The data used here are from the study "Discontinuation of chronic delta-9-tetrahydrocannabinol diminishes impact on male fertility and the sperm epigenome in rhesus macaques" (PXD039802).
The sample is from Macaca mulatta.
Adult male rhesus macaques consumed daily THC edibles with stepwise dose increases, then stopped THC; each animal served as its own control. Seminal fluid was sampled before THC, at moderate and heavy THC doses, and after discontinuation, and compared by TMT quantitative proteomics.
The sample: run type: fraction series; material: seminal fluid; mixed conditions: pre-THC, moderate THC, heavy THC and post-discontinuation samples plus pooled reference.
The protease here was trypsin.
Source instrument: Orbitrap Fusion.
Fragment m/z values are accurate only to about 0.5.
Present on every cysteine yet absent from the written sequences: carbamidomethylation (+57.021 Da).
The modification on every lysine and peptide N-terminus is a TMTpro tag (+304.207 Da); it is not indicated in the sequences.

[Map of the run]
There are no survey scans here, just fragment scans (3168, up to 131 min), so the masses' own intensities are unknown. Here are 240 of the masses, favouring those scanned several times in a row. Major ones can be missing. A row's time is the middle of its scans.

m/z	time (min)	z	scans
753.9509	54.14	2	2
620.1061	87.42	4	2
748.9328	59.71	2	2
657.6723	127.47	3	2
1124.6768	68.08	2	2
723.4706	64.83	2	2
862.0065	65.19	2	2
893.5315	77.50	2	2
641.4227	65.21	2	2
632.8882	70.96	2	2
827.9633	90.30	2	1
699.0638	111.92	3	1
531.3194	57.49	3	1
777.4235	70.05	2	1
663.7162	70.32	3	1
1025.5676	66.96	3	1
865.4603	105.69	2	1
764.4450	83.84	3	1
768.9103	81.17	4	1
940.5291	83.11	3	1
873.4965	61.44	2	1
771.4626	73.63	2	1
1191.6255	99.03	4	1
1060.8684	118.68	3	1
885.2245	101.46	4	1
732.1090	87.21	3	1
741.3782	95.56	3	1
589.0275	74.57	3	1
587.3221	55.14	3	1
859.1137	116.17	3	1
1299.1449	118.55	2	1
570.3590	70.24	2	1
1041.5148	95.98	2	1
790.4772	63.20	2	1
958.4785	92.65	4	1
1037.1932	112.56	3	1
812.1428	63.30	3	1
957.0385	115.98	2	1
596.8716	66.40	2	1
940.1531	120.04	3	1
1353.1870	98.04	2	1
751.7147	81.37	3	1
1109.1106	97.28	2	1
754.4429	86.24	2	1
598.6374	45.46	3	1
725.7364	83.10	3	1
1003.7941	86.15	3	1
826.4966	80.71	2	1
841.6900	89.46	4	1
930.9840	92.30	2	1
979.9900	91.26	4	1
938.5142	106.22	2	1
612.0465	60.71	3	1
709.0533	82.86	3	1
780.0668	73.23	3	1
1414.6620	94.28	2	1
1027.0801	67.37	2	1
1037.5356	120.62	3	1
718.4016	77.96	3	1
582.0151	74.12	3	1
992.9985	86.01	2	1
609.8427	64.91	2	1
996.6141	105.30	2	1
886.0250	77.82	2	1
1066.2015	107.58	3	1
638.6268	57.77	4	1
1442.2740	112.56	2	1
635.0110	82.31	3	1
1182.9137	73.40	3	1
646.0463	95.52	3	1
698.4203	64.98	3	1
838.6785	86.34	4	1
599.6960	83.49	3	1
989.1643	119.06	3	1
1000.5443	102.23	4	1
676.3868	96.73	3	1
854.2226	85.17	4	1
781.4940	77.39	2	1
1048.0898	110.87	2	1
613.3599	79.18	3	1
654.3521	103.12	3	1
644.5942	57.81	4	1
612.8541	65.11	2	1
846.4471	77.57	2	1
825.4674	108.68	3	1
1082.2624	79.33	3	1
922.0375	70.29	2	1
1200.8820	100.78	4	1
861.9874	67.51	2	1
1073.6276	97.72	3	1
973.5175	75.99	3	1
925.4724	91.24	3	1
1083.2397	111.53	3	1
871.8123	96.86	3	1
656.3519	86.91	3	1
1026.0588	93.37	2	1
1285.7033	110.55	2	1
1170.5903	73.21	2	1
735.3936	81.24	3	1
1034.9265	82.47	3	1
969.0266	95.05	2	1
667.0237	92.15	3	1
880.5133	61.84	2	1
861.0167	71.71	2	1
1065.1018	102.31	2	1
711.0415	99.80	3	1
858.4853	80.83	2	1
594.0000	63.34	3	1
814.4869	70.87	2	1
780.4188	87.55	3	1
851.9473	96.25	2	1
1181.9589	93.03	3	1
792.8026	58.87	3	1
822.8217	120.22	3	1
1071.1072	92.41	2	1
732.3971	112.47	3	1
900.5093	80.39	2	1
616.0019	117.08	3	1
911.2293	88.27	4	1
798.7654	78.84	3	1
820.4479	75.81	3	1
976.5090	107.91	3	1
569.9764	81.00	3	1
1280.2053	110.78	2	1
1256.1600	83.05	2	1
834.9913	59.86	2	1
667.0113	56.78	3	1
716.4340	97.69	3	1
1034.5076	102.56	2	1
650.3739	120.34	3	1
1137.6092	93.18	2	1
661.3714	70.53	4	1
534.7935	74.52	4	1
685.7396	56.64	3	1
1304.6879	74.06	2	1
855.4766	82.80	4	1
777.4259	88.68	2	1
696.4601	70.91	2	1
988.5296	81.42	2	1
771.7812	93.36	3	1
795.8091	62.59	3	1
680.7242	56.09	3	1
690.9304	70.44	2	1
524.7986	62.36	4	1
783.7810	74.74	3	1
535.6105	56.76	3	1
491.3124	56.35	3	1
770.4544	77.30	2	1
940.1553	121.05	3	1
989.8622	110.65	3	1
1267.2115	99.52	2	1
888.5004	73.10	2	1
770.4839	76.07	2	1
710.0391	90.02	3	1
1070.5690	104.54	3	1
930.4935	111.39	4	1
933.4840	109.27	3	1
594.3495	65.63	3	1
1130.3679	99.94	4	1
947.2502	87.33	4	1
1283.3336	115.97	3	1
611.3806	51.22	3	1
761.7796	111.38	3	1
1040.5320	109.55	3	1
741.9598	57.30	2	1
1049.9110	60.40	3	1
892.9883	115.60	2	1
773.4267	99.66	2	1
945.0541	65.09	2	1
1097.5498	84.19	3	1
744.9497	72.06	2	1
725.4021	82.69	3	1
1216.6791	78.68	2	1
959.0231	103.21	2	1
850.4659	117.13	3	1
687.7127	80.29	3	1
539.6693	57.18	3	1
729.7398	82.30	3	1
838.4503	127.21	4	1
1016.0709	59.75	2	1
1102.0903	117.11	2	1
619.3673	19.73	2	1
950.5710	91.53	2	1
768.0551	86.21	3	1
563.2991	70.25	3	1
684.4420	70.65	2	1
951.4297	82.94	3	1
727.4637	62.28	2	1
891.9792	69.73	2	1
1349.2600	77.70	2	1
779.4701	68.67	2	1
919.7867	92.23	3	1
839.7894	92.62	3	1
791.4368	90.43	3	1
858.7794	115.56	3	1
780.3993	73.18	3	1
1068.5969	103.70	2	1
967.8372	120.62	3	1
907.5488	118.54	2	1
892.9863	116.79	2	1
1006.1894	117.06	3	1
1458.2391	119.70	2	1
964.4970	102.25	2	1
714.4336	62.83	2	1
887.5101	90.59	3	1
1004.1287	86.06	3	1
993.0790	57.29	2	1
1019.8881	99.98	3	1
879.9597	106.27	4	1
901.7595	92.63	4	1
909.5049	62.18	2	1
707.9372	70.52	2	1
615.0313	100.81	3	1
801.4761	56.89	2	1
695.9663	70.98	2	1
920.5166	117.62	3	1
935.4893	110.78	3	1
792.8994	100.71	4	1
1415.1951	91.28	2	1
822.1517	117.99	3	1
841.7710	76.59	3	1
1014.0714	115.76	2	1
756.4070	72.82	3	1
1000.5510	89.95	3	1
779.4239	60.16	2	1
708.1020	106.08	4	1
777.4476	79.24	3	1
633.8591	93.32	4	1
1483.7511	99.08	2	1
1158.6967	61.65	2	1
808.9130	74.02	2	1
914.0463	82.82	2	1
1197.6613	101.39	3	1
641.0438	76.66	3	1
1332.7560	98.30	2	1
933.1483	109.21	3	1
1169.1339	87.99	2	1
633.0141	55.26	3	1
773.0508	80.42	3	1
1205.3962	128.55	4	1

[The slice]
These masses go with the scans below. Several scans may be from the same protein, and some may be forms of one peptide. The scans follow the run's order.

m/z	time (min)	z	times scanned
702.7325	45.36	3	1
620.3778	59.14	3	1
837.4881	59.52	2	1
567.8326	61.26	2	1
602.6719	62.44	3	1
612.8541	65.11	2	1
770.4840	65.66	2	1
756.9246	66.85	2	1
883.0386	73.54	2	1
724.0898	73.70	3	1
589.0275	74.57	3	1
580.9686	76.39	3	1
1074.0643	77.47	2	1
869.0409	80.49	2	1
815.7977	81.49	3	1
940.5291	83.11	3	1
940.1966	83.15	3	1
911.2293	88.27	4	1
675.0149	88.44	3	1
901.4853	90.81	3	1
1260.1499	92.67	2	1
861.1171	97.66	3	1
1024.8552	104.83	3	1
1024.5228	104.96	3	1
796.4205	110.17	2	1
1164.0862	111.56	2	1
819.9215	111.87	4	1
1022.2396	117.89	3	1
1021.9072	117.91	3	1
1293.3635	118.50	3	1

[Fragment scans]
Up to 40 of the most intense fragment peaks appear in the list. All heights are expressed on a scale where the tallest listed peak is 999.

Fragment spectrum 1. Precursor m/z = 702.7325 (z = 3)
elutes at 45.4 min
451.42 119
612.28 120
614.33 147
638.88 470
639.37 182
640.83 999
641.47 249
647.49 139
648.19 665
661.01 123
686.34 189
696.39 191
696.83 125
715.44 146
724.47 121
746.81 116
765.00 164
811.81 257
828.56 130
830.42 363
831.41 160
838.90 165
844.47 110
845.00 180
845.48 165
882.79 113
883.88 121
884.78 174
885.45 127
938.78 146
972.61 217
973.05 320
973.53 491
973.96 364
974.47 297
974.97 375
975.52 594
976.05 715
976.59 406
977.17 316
Matches:
1) LCHDKETYK	99%
From: Integral membrane protein 2 (ITM2B, F7B0D0)
Fragment annotation: 451.42 is y1, 614.33 is y2, 638.88 is y5++, 696.39 is b6++ or y6++, 715.44 is y3 or b3, 746.81 is b7++, 765.00 is y7++, 828.56 is b8++, 830.42 is b4, 831.41 is b4 iso1, 844.47 is y4, 845.00 is y8++

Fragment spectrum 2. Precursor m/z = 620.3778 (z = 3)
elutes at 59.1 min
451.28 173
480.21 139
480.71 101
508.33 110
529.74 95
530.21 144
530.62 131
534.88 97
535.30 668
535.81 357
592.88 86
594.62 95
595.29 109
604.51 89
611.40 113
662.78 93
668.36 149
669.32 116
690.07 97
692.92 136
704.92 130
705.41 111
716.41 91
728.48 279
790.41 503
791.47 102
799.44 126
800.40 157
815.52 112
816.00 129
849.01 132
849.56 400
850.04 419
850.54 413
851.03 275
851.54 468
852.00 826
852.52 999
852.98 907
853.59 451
Matches:
1) VAAEDWKK	90%
From: Ig-like domain-containing protein (H9H2V9)
Fragment annotation: 451.28 is y1, 592.88 is y4++, 692.92 is y6++, 704.92 is b7++, 728.48 is y7++, 790.41 is b5, 791.47 is b5 iso1

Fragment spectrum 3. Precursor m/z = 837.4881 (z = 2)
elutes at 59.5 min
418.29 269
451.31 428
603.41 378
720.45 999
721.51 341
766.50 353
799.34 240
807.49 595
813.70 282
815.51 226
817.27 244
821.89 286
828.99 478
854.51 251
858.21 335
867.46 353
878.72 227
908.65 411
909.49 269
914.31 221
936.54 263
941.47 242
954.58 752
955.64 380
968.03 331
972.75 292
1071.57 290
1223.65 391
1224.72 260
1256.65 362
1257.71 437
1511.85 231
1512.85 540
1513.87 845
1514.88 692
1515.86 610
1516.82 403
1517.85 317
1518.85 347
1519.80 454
Matches:
1) LGQYTSPTAK	99%
From: a variant or close relative of Putative: complement C4-A isoform 1 (C4A, H9FF97)
Fragment annotation: 418.29 is b1, 451.31 is y1, 603.41 is b3, 720.45 is y4, 721.51 is y4 iso1, 766.50 is b4, 807.49 is y5, 867.46 is b5, 908.65 is y6, 909.49 is y6 iso1, 936.54 is b6-H2O, 954.58 is b6, 955.64 is b6 iso1, 1071.57 is y7, 1223.65 is b9, 1224.72 is b9 iso1, 1256.65 is y9

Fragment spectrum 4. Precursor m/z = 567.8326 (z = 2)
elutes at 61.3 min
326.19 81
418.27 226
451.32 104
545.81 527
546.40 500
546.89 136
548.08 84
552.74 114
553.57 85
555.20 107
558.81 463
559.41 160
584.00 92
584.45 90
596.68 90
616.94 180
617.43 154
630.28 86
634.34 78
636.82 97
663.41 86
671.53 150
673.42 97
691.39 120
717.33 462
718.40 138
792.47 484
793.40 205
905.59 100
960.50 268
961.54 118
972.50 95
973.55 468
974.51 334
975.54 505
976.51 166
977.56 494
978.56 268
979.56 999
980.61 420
Matches:
1) LSWTPAR	98%
From: a variant or close relative of Anti-quaternary epitope monoclonal antibody light chain (F1D893)
Fragment annotation: 326.19 is y3-NH3, 418.27 is b1, 558.81 is precursor-H2O++, 630.28 is y5, 663.41 is a3, 673.42 is b3-H2O, 691.39 is b3, 717.33 is y6, 718.40 is y6 iso1, 792.47 is b4, 793.40 is b4 iso1, 960.50 is b6, 961.54 is b6 iso1

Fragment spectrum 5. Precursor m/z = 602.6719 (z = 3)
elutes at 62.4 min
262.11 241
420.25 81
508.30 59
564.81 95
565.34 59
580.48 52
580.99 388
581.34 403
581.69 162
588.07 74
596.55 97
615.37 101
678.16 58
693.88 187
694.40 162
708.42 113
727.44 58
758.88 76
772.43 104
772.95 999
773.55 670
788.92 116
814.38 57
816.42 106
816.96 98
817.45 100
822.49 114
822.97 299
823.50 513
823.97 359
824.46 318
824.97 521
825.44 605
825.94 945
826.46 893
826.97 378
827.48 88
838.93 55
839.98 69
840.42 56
Matches:
1) DKYLTWESR	99%
From: Ig-like domain-containing protein (H9H2V9)
Fragment annotation: 262.11 is y2, 420.25 is b1, 508.30 is b3++, 564.81 is b4++, 615.37 is b5++, 678.16 is y5, 693.88 is y8++, 708.42 is b6++, 772.95 is b7++, 816.42 is b8++

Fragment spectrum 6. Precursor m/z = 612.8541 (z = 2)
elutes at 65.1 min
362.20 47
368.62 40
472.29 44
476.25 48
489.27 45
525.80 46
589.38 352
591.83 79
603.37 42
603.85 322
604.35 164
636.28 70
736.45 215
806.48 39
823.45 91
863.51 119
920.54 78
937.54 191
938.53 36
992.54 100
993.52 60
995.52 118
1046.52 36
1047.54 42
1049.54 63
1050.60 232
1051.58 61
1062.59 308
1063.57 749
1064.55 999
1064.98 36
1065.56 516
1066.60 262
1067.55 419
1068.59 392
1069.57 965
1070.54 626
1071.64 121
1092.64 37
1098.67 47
Matches:
1) GGGIFSNLR	99%
From: CD177 molecule (CD177, F7H098)
Fragment annotation: 362.20 is b1, 472.29 is y4-NH3, 476.25 is b3, 489.27 is y4, 589.38 is b4, 603.85 is precursor-H2O++, 636.28 is y5, 736.45 is b5, 806.48 is y7, 823.45 is b6, 863.51 is y8, 920.54 is b7-NH3, 937.54 is b7, 938.53 is b7 iso1, 1050.60 is b8, 1051.58 is b8 iso1

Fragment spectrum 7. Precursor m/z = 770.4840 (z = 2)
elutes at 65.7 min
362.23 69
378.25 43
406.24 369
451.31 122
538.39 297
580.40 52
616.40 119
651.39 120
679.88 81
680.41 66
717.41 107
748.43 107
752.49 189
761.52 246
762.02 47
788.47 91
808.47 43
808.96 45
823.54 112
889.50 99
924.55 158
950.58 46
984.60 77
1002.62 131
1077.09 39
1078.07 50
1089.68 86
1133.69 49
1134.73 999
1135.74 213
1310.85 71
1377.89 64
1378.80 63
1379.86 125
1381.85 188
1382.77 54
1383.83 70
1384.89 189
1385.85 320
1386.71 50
Matches:
1) TPLTATISK	99%
From: Ig-like domain-containing protein (H9H2V9)
Fragment annotation: 378.25 is a1, 406.24 is b1, 451.31 is y1, 538.39 is y2, 616.40 is b3, 651.39 is y3, 717.41 is b4, 752.49 is y4, 761.52 is precursor-H2O++, 788.47 is b5, 823.54 is y5, 889.50 is b6, 924.55 is y6, 984.60 is b7-H2O, 1002.62 is b7, 1089.68 is b8, 1134.73 is y8, 1135.74 is y8 iso1

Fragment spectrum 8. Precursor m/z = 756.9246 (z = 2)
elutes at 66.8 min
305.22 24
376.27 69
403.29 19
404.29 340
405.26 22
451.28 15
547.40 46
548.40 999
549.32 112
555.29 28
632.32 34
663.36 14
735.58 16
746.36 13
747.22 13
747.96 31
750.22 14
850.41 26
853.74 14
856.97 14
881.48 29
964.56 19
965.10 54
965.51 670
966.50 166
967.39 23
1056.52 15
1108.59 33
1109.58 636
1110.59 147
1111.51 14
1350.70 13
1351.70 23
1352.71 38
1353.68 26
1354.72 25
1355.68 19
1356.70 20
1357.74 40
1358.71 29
Matches:
1) VPMMSDPK	99%
From: Serpin family F member 1 (SERPINF1, F6ZGR2)
Fragment annotation: 376.27 is a1, 404.29 is b1, 405.26 is b1 iso1, 451.28 is y1, 548.40 is y2, 549.32 is y2 iso1, 555.29 is y7++, 632.32 is b3, 663.36 is y3, 747.96 is precursor-H2O++, 850.41 is b5, 881.48 is y5, 965.51 is b6, 966.50 is b6 iso1, 1109.58 is y7, 1110.59 is y7 iso1

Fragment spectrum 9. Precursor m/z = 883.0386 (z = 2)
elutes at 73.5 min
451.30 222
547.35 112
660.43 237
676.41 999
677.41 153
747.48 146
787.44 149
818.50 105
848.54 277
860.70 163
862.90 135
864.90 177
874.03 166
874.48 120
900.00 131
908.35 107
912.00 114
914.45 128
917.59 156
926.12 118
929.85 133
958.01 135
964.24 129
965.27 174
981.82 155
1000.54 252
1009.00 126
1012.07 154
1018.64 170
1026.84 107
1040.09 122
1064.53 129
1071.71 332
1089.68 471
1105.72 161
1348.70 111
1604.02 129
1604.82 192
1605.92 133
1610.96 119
Matches:
1) ELLGTVTAPQK	99%
From: Serpin family F member 1 (SERPINF1, F6ZGR2)
Fragment annotation: 451.30 is y1, 547.35 is b2, 660.43 is b3, 676.41 is y3, 677.41 is y3 iso1, 747.48 is y4, 818.50 is b5, 848.54 is y5, 874.03 is precursor-H2O++, 917.59 is b6, 1000.54 is b7-H2O, 1018.64 is b7, 1071.71 is b8-H2O, 1089.68 is b8, 1105.72 is y8

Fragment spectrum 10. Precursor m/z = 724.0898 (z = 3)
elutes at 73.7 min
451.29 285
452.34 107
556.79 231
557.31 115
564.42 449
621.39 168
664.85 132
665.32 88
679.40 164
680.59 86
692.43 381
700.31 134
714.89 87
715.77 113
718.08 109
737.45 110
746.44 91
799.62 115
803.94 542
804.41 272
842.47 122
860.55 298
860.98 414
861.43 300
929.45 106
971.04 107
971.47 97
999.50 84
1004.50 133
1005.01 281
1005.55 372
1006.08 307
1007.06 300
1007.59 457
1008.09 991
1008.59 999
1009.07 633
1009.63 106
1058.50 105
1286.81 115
Matches:
1) FKVEESYDLK	99%
From: Serpin domain-containing protein (LOC106994543, A0A1D5QRN4)
Fragment annotation: 451.29 is y1, 556.79 is b4++, 564.42 is y2, 621.39 is b5++, 664.85 is b6++, 679.40 is y3, 680.59 is y3 iso1, 718.08 is precursor-H2O+++, 737.45 is b7-H2O++, 746.44 is b7++, 803.94 is b8++, 842.47 is y4, 929.45 is y5, 1058.50 is y6

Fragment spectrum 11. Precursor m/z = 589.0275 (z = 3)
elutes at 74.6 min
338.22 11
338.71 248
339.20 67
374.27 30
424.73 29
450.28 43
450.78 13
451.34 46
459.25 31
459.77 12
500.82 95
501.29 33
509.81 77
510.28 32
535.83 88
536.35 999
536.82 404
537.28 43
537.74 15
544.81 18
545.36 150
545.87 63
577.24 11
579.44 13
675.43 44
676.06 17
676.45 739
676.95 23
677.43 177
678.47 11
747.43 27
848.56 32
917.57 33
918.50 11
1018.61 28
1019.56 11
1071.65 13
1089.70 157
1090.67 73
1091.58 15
Same neutral mass as scan 9, in a different charge state. The peaks in common include that scan's b6, b7, b8, y1, y3, y4 and y5.
Matches:
1) ELLGTVTAPQK	99%
From: Serpin family F member 1 (SERPINF1, F6ZGR2)
Fragment annotation: 338.71 is y3++, 374.27 is y4++, 424.73 is y5++, 450.28 is b6-H2O++, 451.34 is y1, 459.25 is b6++, 500.82 is b7-H2O++, 509.81 is b7++, 536.35 is b8-H2O++, 545.36 is b8++, 579.44 is y2, 676.45 is y3, 747.43 is y4, 848.56 is y5, 917.57 is b6, 918.50 is b6 iso1, 1018.61 is b7, 1019.56 is b7 iso1, 1089.70 is b8, 1090.67 is b8 iso1

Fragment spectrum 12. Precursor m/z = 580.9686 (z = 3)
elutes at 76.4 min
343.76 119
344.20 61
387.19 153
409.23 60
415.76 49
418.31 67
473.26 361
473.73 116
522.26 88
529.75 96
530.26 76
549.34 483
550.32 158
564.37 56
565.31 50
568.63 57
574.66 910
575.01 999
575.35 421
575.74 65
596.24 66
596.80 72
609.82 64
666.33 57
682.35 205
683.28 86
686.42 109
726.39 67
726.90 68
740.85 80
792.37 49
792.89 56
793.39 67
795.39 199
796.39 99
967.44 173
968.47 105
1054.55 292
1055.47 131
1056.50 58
Matches: none found

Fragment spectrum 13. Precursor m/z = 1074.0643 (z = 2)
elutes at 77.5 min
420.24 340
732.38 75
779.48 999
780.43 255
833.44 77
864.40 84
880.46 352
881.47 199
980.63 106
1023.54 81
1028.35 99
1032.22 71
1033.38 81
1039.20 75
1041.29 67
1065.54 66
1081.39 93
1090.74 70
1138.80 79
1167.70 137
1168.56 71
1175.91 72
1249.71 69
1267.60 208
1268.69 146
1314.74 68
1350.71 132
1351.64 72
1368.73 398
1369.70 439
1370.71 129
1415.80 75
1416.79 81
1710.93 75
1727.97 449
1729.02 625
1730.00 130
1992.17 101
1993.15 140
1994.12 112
Matches:
1) DPSGATFTWTPSSGK	99%
From: Ig-like domain-containing protein (H9H2V9)
Fragment annotation: 420.24 is b1, 732.38 is b5, 779.48 is y5, 780.43 is y5 iso1, 833.44 is b6, 864.40 is y14++, 880.46 is y6, 881.47 is y6 iso1, 980.63 is b7, 1081.39 is b8, 1167.70 is y8, 1168.56 is y8 iso1, 1249.71 is b9-H2O, 1267.60 is b9, 1268.69 is b9 iso1, 1314.74 is y9, 1350.71 is b10-H2O, 1351.64 is b10-H2O iso1, 1368.73 is b10, 1415.80 is y10, 1416.79 is y10 iso1, 1710.93 is y14-NH3, 1727.97 is y14

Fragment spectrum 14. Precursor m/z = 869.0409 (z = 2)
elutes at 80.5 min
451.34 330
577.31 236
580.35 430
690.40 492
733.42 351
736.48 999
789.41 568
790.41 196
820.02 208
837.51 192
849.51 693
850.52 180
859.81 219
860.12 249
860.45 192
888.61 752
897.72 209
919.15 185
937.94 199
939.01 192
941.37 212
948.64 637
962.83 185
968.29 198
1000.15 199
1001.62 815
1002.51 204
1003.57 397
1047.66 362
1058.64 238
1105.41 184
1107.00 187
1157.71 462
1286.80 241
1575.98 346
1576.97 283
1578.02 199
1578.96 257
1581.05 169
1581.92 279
Matches:
1) GTNIVVLGVEK	99%
From: Proteasome subunit alpha type (PSMA8, A0A1D5Q503)
Fragment annotation: 451.34 is y1, 577.31 is b3, 580.35 is y2, 690.40 is b4, 736.48 is y4, 789.41 is b5, 790.41 is b5 iso1, 849.51 is y5, 850.52 is y5 iso1, 860.12 is precursor-H2O++, 888.61 is b6, 948.64 is y6, 1001.62 is b7, 1002.51 is b7 iso1, 1047.66 is y7, 1058.64 is b8, 1157.71 is b9, 1286.80 is b10

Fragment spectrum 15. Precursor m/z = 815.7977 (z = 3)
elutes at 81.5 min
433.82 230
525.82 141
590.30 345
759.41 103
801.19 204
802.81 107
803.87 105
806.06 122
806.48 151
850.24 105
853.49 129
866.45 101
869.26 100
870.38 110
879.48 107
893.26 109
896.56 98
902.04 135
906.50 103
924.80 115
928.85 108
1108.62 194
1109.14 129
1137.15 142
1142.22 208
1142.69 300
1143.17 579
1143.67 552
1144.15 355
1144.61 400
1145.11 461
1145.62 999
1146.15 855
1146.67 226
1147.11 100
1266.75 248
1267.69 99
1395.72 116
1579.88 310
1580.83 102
Matches:
1) KEPSQ[+0.9840]GTTTFAVTSILR	98%
From: Ig-like domain-containing protein (H9H2V9)
Fragment annotation: 433.82 is b2++, 525.82 is b4++, 590.30 is b5++, 759.41 is y7, 866.45 is b2, 879.48 is b11++, 906.50 is y8, 928.85 is b12++, 1108.62 is y10, 1266.75 is y12, 1267.69 is y12 iso1, 1395.72 is y13, 1579.88 is y15, 1580.83 is y15 iso1

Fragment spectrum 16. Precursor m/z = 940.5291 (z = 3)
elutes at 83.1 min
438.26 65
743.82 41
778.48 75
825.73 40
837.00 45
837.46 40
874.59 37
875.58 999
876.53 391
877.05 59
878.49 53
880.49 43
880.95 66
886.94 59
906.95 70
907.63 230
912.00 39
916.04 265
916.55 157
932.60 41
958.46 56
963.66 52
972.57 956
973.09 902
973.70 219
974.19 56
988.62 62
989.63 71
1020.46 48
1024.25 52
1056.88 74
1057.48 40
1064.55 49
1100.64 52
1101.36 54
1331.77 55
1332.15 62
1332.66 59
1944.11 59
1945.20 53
Matches:
1) YLDKTEQWSALPPETK isolated at M+1	90%
From: Putative: complement C4-A isoform 1 (C4A, H9FF97)
Fragment annotation: 438.26 is y5++, 778.48 is y4, 875.58 is y5, 876.53 is y5 iso1, 880.95 is b9++, 916.04 is b10++, 963.66 is b11-H2O++, 972.57 is b11++, 988.62 is y6, 1332.66 is y9, 1944.11 is b11, 1945.20 is b11 iso1

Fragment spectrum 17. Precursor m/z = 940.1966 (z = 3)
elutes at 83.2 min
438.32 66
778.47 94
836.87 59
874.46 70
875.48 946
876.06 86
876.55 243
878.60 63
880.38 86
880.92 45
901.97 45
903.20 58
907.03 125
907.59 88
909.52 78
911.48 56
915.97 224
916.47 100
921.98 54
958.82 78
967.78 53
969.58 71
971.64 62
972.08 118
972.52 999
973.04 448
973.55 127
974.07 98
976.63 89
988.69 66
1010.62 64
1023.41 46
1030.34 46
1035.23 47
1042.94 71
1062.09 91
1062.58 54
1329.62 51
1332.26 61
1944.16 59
Matches:
1) YLDKTEQWSALPPETK	90%
From: Putative: complement C4-A isoform 1 (C4A, H9FF97)
Fragment annotation: 438.32 is y5++, 778.47 is y4, 875.48 is y5, 880.38 is b9++, 907.03 is b10-H2O++, 915.97 is b10++, 971.64 is y6-NH3, 972.52 is b11++, 988.69 is y6, 1062.09 is y13++, 1944.16 is b11

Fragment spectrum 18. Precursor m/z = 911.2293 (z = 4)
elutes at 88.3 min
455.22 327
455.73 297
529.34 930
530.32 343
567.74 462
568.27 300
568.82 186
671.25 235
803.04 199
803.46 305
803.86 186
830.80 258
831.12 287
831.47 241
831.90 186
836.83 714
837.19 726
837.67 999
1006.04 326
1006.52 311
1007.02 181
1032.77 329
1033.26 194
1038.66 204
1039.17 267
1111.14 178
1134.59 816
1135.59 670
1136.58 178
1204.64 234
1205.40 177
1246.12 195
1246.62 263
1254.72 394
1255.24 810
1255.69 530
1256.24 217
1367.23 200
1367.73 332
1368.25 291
Matches:
1) HKDFCNN[+0.9840]LVTTAPLWTPQPPADPGSLR	45%
2) HKDFCN[+0.9840]NLVTTAPLWTPQPPADPGSLR	40%
3) none of these	15%
Positional isomers that this scan does not fully resolve.
From: CD177 molecule (CD177, F7H098)
Fragment annotation, assuming the first: 455.22 is y9++, 529.34 is y5, 530.32 is y5 iso1, 567.74 is y11++, 803.46 is b15+++, 837.19 is b16+++, 1006.04 is b12++, 1038.66 is b22+++, 1111.14 is b14++, 1134.59 is y11, 1135.59 is y11 iso1, 1246.12 is b16-NH3++ or b16-H2O++, 1254.72 is b16++, 1367.23 is b18++

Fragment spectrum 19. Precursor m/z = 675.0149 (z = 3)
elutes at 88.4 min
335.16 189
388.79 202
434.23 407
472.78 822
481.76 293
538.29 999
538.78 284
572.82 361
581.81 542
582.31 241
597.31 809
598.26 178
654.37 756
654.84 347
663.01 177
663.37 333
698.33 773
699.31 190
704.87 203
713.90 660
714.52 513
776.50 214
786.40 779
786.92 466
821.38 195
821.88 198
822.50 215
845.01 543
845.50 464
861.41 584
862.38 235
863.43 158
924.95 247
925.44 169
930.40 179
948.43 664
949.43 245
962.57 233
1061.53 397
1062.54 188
Matches:
1) M[+15.9949]GPGLSVLSYTYVCR	98%
From: CD177 molecule (CD177, F7H098)
Fragment annotation: 335.16 is y2, 388.79 is b5++, 434.23 is y3, 472.78 is b7-H2O++, 481.76 is b7++, 538.29 is b8++, 572.82 is b9-H2O++, 581.81 is b9++, 597.31 is y4, 598.26 is y4 iso1, 654.37 is b10-H2O++, 663.37 is b4 or b10++, 698.33 is y5, 699.31 is y5 iso1, 704.87 is b11-H2O++, 713.90 is b11++, 776.50 is b5, 786.40 is y14++, 845.01 is b13++, 861.41 is y6, 862.38 is y6 iso1, 924.95 is b14++, 930.40 is y7-H2O, 948.43 is y7, 949.43 is y7 iso1, 962.57 is b7, 1061.53 is y8, 1062.54 is y8 iso1

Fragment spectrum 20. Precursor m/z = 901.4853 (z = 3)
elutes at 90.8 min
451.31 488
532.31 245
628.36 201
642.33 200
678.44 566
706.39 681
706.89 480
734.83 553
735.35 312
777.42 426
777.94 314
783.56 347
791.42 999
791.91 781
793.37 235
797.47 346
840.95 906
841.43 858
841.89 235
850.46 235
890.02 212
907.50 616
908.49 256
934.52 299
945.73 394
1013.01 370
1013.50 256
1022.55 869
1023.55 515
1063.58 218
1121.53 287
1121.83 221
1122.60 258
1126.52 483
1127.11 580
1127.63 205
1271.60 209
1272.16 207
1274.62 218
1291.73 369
Matches:
1) VFFVHEGYQGLVDGGDNIK	99%
From: ATP-dependent 6-phosphofructokinase (PFKM, F6WXS8)
Fragment annotation: 451.31 is y1, 532.31 is b6++, 642.33 is b8++, 678.44 is y3, 706.39 is b9++, 734.83 is b10++, 791.42 is b11++, 793.37 is y4, 797.47 is b4, 840.95 is b12++, 850.46 is y5, 907.50 is y6, 908.49 is y6 iso1, 934.52 is b5, 1013.01 is b16++, 1022.55 is y7, 1023.55 is y7 iso1, 1063.58 is b6, 1121.53 is y8, 1126.52 is b18++, 1291.73 is y10

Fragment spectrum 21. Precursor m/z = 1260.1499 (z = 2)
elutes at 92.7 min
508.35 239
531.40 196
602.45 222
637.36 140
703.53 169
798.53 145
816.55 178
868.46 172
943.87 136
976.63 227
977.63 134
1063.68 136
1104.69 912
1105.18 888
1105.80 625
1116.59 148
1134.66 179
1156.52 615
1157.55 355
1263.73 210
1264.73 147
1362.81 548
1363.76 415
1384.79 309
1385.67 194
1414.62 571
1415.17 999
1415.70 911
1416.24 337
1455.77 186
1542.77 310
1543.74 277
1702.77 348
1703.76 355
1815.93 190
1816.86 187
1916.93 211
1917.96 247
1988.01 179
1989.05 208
Matches:
1) LLATLCSAEVCQCAEGK isolated at M+1	99%
From: Putative: complement C4-A isoform 1 (C4A, H9FF97)
Fragment annotation: 508.35 is y2, 531.40 is b2, 602.45 is b3, 637.36 is y3, 703.53 is b4, 798.53 is b5-H2O, 816.55 is b5, 868.46 is y5, 976.63 is b6, 977.63 is b6 iso1, 1063.68 is b7, 1116.59 is b8-H2O, 1134.66 is b8, 1156.52 is y7, 1157.55 is y7 iso1, 1263.73 is b9, 1264.73 is b9 iso1, 1362.81 is b10, 1363.76 is b10 iso1, 1384.79 is y9, 1385.67 is y9 iso1, 1455.77 is y10, 1542.77 is y11, 1543.74 is y11 iso1, 1702.77 is y12, 1703.76 is y12 iso1, 1815.93 is y13, 1816.86 is y13 iso1, 1916.93 is y14, 1917.96 is y14 iso1, 1988.01 is y15, 1989.05 is y15 iso1

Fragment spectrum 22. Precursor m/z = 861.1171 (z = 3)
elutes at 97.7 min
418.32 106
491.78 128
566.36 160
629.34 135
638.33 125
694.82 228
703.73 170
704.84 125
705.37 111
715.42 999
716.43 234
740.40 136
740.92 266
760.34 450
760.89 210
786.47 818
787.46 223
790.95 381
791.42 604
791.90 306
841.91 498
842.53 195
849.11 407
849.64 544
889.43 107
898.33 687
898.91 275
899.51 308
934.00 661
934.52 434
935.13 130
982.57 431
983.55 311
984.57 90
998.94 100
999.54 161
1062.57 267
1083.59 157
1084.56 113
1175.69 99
Matches:
1) LPQGCGEQTMIYLAPTLAASR	90%
From: Putative: complement C4-A isoform 1 (C4A, H9FF97)
Fragment annotation: 418.32 is b1, 694.82 is b10-H2O++, 703.73 is b10++, 715.42 is y7, 716.43 is y7 iso1, 760.34 is b11++, 786.47 is y8, 787.46 is y8 iso1, 841.91 is b12++, 889.43 is b13-H2O++ or a6, 898.33 is b13++, 934.00 is b14++, 982.57 is b15++, 1062.57 is y10, 1175.69 is y11

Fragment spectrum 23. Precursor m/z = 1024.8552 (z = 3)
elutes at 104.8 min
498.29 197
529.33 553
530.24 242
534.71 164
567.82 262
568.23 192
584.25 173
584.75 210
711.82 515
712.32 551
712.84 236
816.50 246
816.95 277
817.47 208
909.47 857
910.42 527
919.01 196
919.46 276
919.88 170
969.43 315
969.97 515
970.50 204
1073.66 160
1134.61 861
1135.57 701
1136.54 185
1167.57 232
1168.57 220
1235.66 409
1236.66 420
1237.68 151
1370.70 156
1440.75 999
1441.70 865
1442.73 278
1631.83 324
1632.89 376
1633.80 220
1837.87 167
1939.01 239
Matches:
1) DFCNNLVTTAPLWTPQPPADPGSLR isolated at M+1	35%
2) DFCN[+0.9840]NLVTTAPLWTPQPPADPGSLR	20%
3) DFCNN[+0.9840]LVTTAPLWTPQPPADPGSLR	20%
4) none of these	25%
From: CD177 molecule (CD177, F7H098), if the peptide is right
Fragment annotation, assuming the first: 529.33 is y5, 530.24 is y5 iso1, 534.71 is b6++, 567.82 is y11++, 584.25 is b7++, 711.82 is y13++, 816.50 is y15++, 909.47 is y9, 910.42 is y9 iso1, 919.46 is b13++, 969.97 is b14++, 1134.61 is y11, 1135.57 is y11 iso1, 1167.57 is b7, 1235.66 is y12, 1440.75 is b10, 1441.70 is b10 iso1, 1631.83 is y15, 1632.89 is b12-H2O, 1633.80 is b12-H2O iso1

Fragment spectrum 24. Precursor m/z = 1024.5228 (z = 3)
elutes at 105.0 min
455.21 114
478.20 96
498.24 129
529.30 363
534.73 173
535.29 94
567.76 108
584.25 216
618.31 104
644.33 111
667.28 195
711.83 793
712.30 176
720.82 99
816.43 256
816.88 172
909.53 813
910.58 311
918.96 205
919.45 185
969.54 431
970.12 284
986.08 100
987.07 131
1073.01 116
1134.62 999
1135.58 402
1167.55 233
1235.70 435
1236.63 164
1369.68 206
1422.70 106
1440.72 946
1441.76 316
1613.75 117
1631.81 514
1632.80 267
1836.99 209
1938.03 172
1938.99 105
Matches:
1) DFCNNLVTTAPLWTPQPPADPGSLR	90%
From: CD177 molecule (CD177, F7H098)
Fragment annotation: 455.21 is y9++, 478.20 is b5++, 529.30 is y5, 534.73 is b6++, 567.76 is y11++, 618.31 is y12++, 644.33 is y6, 711.83 is y13++, 816.43 is y15++, 909.53 is y9, 910.58 is y9 iso1, 918.96 is b13++, 969.54 is b14++, 1073.01 is b16-H2O++, 1134.62 is y11, 1135.58 is y11 iso1, 1167.55 is b7, 1235.70 is y12, 1236.63 is y12 iso1, 1369.68 is b9, 1422.70 is b10-H2O, 1440.72 is b10, 1441.76 is b10 iso1, 1631.81 is y15, 1632.80 is y15 iso1, 1836.99 is b13, 1938.03 is b14, 1938.99 is b14 iso1

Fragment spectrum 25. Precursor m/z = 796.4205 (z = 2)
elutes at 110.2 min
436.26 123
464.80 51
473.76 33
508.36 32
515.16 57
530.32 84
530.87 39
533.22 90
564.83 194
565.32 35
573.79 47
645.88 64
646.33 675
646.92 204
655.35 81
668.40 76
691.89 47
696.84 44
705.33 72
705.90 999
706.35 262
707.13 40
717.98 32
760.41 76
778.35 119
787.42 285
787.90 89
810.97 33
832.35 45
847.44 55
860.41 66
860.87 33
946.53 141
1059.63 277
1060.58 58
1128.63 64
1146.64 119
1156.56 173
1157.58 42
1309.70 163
Matches:
1) MGPGLSVLSYTY	99%
From: CD177 molecule (CD177, F7H098)
Fragment annotation: 436.26 is b1, 515.16 is y4-H2O, 533.22 is y4, 646.33 is y5, 760.41 is b5, 787.42 is precursor-H2O++, 832.35 is y7, 847.44 is b6, 946.53 is b7, 1059.63 is b8, 1060.58 is b8 iso1, 1128.63 is b9-H2O, 1146.64 is b9, 1156.56 is y11, 1157.58 is y11 iso1, 1309.70 is b10

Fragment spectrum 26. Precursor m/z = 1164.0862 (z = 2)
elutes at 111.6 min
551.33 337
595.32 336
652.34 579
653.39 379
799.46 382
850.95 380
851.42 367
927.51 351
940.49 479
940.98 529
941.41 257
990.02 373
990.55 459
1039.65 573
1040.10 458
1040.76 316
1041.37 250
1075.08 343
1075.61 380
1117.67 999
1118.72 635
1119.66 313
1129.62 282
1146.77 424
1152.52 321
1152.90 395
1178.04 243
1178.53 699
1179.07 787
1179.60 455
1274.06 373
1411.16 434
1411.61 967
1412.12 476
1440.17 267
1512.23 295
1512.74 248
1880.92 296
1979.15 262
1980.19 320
Matches:
1) VFPLNLCSTQSDNVVVAC	60%
2) none of these	40%
From: Ig-like domain-containing protein (H9H2V9), if the peptide is right
Fragment annotation: 551.33 is b2, 1979.15 is b15, 1980.19 is b15 iso1

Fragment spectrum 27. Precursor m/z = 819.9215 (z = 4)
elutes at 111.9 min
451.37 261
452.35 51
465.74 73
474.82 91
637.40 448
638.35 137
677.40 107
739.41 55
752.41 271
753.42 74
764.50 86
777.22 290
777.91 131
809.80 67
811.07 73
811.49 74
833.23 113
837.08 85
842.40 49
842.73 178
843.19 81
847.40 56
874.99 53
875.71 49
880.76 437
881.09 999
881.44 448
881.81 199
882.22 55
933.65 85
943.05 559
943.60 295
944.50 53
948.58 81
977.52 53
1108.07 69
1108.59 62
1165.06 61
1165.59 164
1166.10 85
Matches:
1) YDTEHLHPDLWQIFDNPVDWK	90%
From: procollagen-lysine 5-dioxygenase (PLOD3, A0A5F8ANC2)
Fragment annotation: 451.37 is y1, 452.35 is y1 iso1, 474.82 is y5++, 637.40 is y2, 638.35 is y2 iso1, 752.41 is y3, 753.42 is y3 iso1, 777.22 is b16+++, 842.73 is b18+++, 847.40 is b11-H2O++, 881.09 is b19+++, 943.05 is b20+++, 948.58 is y5, 1165.06 is b16++

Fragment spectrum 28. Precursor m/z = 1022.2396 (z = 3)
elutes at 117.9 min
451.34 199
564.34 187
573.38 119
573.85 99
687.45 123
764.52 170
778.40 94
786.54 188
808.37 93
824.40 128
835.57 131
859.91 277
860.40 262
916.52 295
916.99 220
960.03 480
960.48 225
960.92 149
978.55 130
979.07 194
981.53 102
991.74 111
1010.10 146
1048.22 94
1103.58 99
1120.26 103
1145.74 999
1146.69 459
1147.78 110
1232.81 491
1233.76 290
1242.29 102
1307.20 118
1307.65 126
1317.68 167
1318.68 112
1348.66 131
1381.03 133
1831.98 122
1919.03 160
Matches:
1) VTASDPLDTLGSEGALSPGGVASLLK isolated at M+1	90%
From: Putative: complement C4-A isoform 1 (C4A, H9FF97)
Fragment annotation: 451.34 is y1, 564.34 is y2, 573.38 is y9++, 764.52 is y4, 778.40 is b5, 824.40 is b14++, 835.57 is y5, 859.91 is b15++, 916.52 is b16++, 960.03 is b17++, 981.53 is y18++, 991.74 is y7, 1103.58 is b8, 1145.74 is y9, 1146.69 is y9 iso1, 1232.81 is y10, 1233.76 is y10 iso1, 1307.65 is b25++, 1317.68 is b10, 1318.68 is b10 iso1, 1831.98 is b16, 1919.03 is b17

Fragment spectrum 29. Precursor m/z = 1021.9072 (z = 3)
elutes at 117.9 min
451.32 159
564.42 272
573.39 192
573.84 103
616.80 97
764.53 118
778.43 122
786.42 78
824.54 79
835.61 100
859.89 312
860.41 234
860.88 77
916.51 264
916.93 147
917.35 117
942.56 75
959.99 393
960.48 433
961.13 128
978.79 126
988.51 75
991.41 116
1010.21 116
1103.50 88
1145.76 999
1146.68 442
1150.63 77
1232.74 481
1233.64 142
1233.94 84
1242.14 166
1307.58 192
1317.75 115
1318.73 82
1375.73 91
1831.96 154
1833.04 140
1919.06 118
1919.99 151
Matches:
1) VTASDPLDTLGSEGALSPGGVASLLK	90%
From: Putative: complement C4-A isoform 1 (C4A, H9FF97)
Fragment annotation: 451.32 is y1, 564.42 is y2, 573.39 is y9++, 616.80 is y10++, 764.53 is y4, 778.43 is b5, 824.54 is b14++, 835.61 is y5, 859.89 is b15++, 916.51 is b16++, 960.48 is b17++, 988.51 is b7, 1103.50 is b8, 1145.76 is y9, 1146.68 is y9 iso1, 1150.63 is b22++, 1232.74 is y10, 1233.64 is y10 iso1, 1242.14 is b24-H2O++ or b24-NH3++, 1307.58 is b25++, 1317.75 is b10, 1318.73 is b10 iso1, 1831.96 is b16, 1833.04 is b16 iso1, 1919.06 is b17, 1919.99 is b17 iso1

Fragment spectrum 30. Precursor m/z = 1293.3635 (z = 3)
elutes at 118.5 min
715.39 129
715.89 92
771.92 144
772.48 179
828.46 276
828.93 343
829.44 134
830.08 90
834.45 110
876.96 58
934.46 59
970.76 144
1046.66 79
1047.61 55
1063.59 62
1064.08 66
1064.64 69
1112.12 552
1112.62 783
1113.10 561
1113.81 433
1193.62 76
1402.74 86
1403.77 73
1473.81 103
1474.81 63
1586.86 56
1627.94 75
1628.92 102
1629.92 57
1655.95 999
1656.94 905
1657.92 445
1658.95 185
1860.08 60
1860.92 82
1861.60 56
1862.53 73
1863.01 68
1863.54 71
Matches:
1) SGNTFRPEVHLLPPPSEELALNELVTLTCLAR	90%
From: Ig-like domain-containing protein (H9H2V9)
Fragment annotation: 715.39 is y6-H2O or b10++, 771.92 is b11++, 828.93 is b12++, 834.45 is y7, 876.96 is b13++, 1063.59 is y19++, 1064.64 is b7, 1112.12 is y20++, 1193.62 is b8, 1402.74 is y12, 1403.77 is y12 iso1, 1473.81 is y13, 1474.81 is y13 iso1, 1586.86 is y14, 1627.94 is a12, 1655.95 is b12, 1656.94 is b12 iso1

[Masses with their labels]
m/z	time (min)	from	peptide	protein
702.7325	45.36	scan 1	LCHDKETYK	ITM2B
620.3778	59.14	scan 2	VAAEDWKK	Ig-like domain-containing protein (H9H2V9)
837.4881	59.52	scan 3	LGQYTSPTAK	a variant or close relative of C4A
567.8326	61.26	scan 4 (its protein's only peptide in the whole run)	LSWTPAR	a variant or close relative of Anti-quaternary epitope monoclonal antibody light chain (F1D893) (rests on one peptide)
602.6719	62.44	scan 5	DKYLTWESR	Ig-like domain-containing protein (H9H2V9)
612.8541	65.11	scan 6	GGGIFSNLR	CD177
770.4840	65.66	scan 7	TPLTATISK	Ig-like domain-containing protein (H9H2V9)
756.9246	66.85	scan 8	VPMMSDPK	SERPINF1
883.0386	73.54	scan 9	ELLGTVTAPQK	SERPINF1
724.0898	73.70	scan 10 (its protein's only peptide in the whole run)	FKVEESYDLK	Serpin domain-containing protein (A0A1D5QRN4) (rests on one peptide)
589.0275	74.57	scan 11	ELLGTVTAPQK	SERPINF1
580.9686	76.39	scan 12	unlabelled	-
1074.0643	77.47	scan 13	DPSGATFTWTPSSGK	Ig-like domain-containing protein (H9H2V9)
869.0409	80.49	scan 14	GTNIVVLGVEK	PSMA8
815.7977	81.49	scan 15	KEPSQ[+0.9840]GTTTFAVTSILR	Ig-like domain-containing protein (H9H2V9)
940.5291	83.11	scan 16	YLDKTEQWSALPPETK isolated at M+1	C4A
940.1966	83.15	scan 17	YLDKTEQWSALPPETK	C4A
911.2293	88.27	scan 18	HKDFCNN[+0.9840]LVTTAPLWTPQPPADPGSLR (site uncertain)	CD177
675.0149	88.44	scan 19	M[+15.9949]GPGLSVLSYTYVCR	CD177
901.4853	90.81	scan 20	VFFVHEGYQGLVDGGDNIK	PFKM
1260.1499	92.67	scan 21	LLATLCSAEVCQCAEGK isolated at M+1	C4A
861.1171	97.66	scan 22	LPQGCGEQTMIYLAPTLAASR	C4A
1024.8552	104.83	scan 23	DFCNNLVTTAPLWTPQPPADPGSLR isolated at M+1 (only a guess)	CD177, if the peptide is right
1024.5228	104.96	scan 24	DFCNNLVTTAPLWTPQPPADPGSLR	CD177
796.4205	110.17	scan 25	MGPGLSVLSYTY	CD177
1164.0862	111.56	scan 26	VFPLNLCSTQSDNVVVAC (uncertain)	Ig-like domain-containing protein (H9H2V9), if the peptide is right
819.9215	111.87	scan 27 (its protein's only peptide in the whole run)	YDTEHLHPDLWQIFDNPVDWK	PLOD3 (rests on one peptide)
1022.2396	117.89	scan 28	VTASDPLDTLGSEGALSPGGVASLLK isolated at M+1	C4A
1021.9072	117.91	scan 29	VTASDPLDTLGSEGALSPGGVASLLK	C4A
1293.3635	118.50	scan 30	SGNTFRPEVHLLPPPSEELALNELVTLTCLAR	Ig-like domain-containing protein (H9H2V9)

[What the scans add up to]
- Scans 2, 5, 7, 13, 15 and 30: 6 peptides of Ig-like domain-containing protein (H9H2V9). These scans cover residues 154-168, 213-253 and 274-307 of its 404 residues. Scan 26 may belong here too.
- Scans 3, 16, 17, 21, 22, 28 and 29: 5 peptides of Putative: complement C4-A isoform 1 (C4A, H9FF97) or of its close relatives.
- Scans 6, 18, 19, 24 and 25: 5 peptides of CD177 molecule (CD177, F7H098). These scans cover residues 115-156 and 191-199 of its 424 residues. Scan 23 may belong here too.
- Scans 8, 9 and 11: 2 peptides of Serpin family F member 1 (SERPINF1, F6ZGR2). These scans cover residues 124-134 and 241-248 of its 418 residues.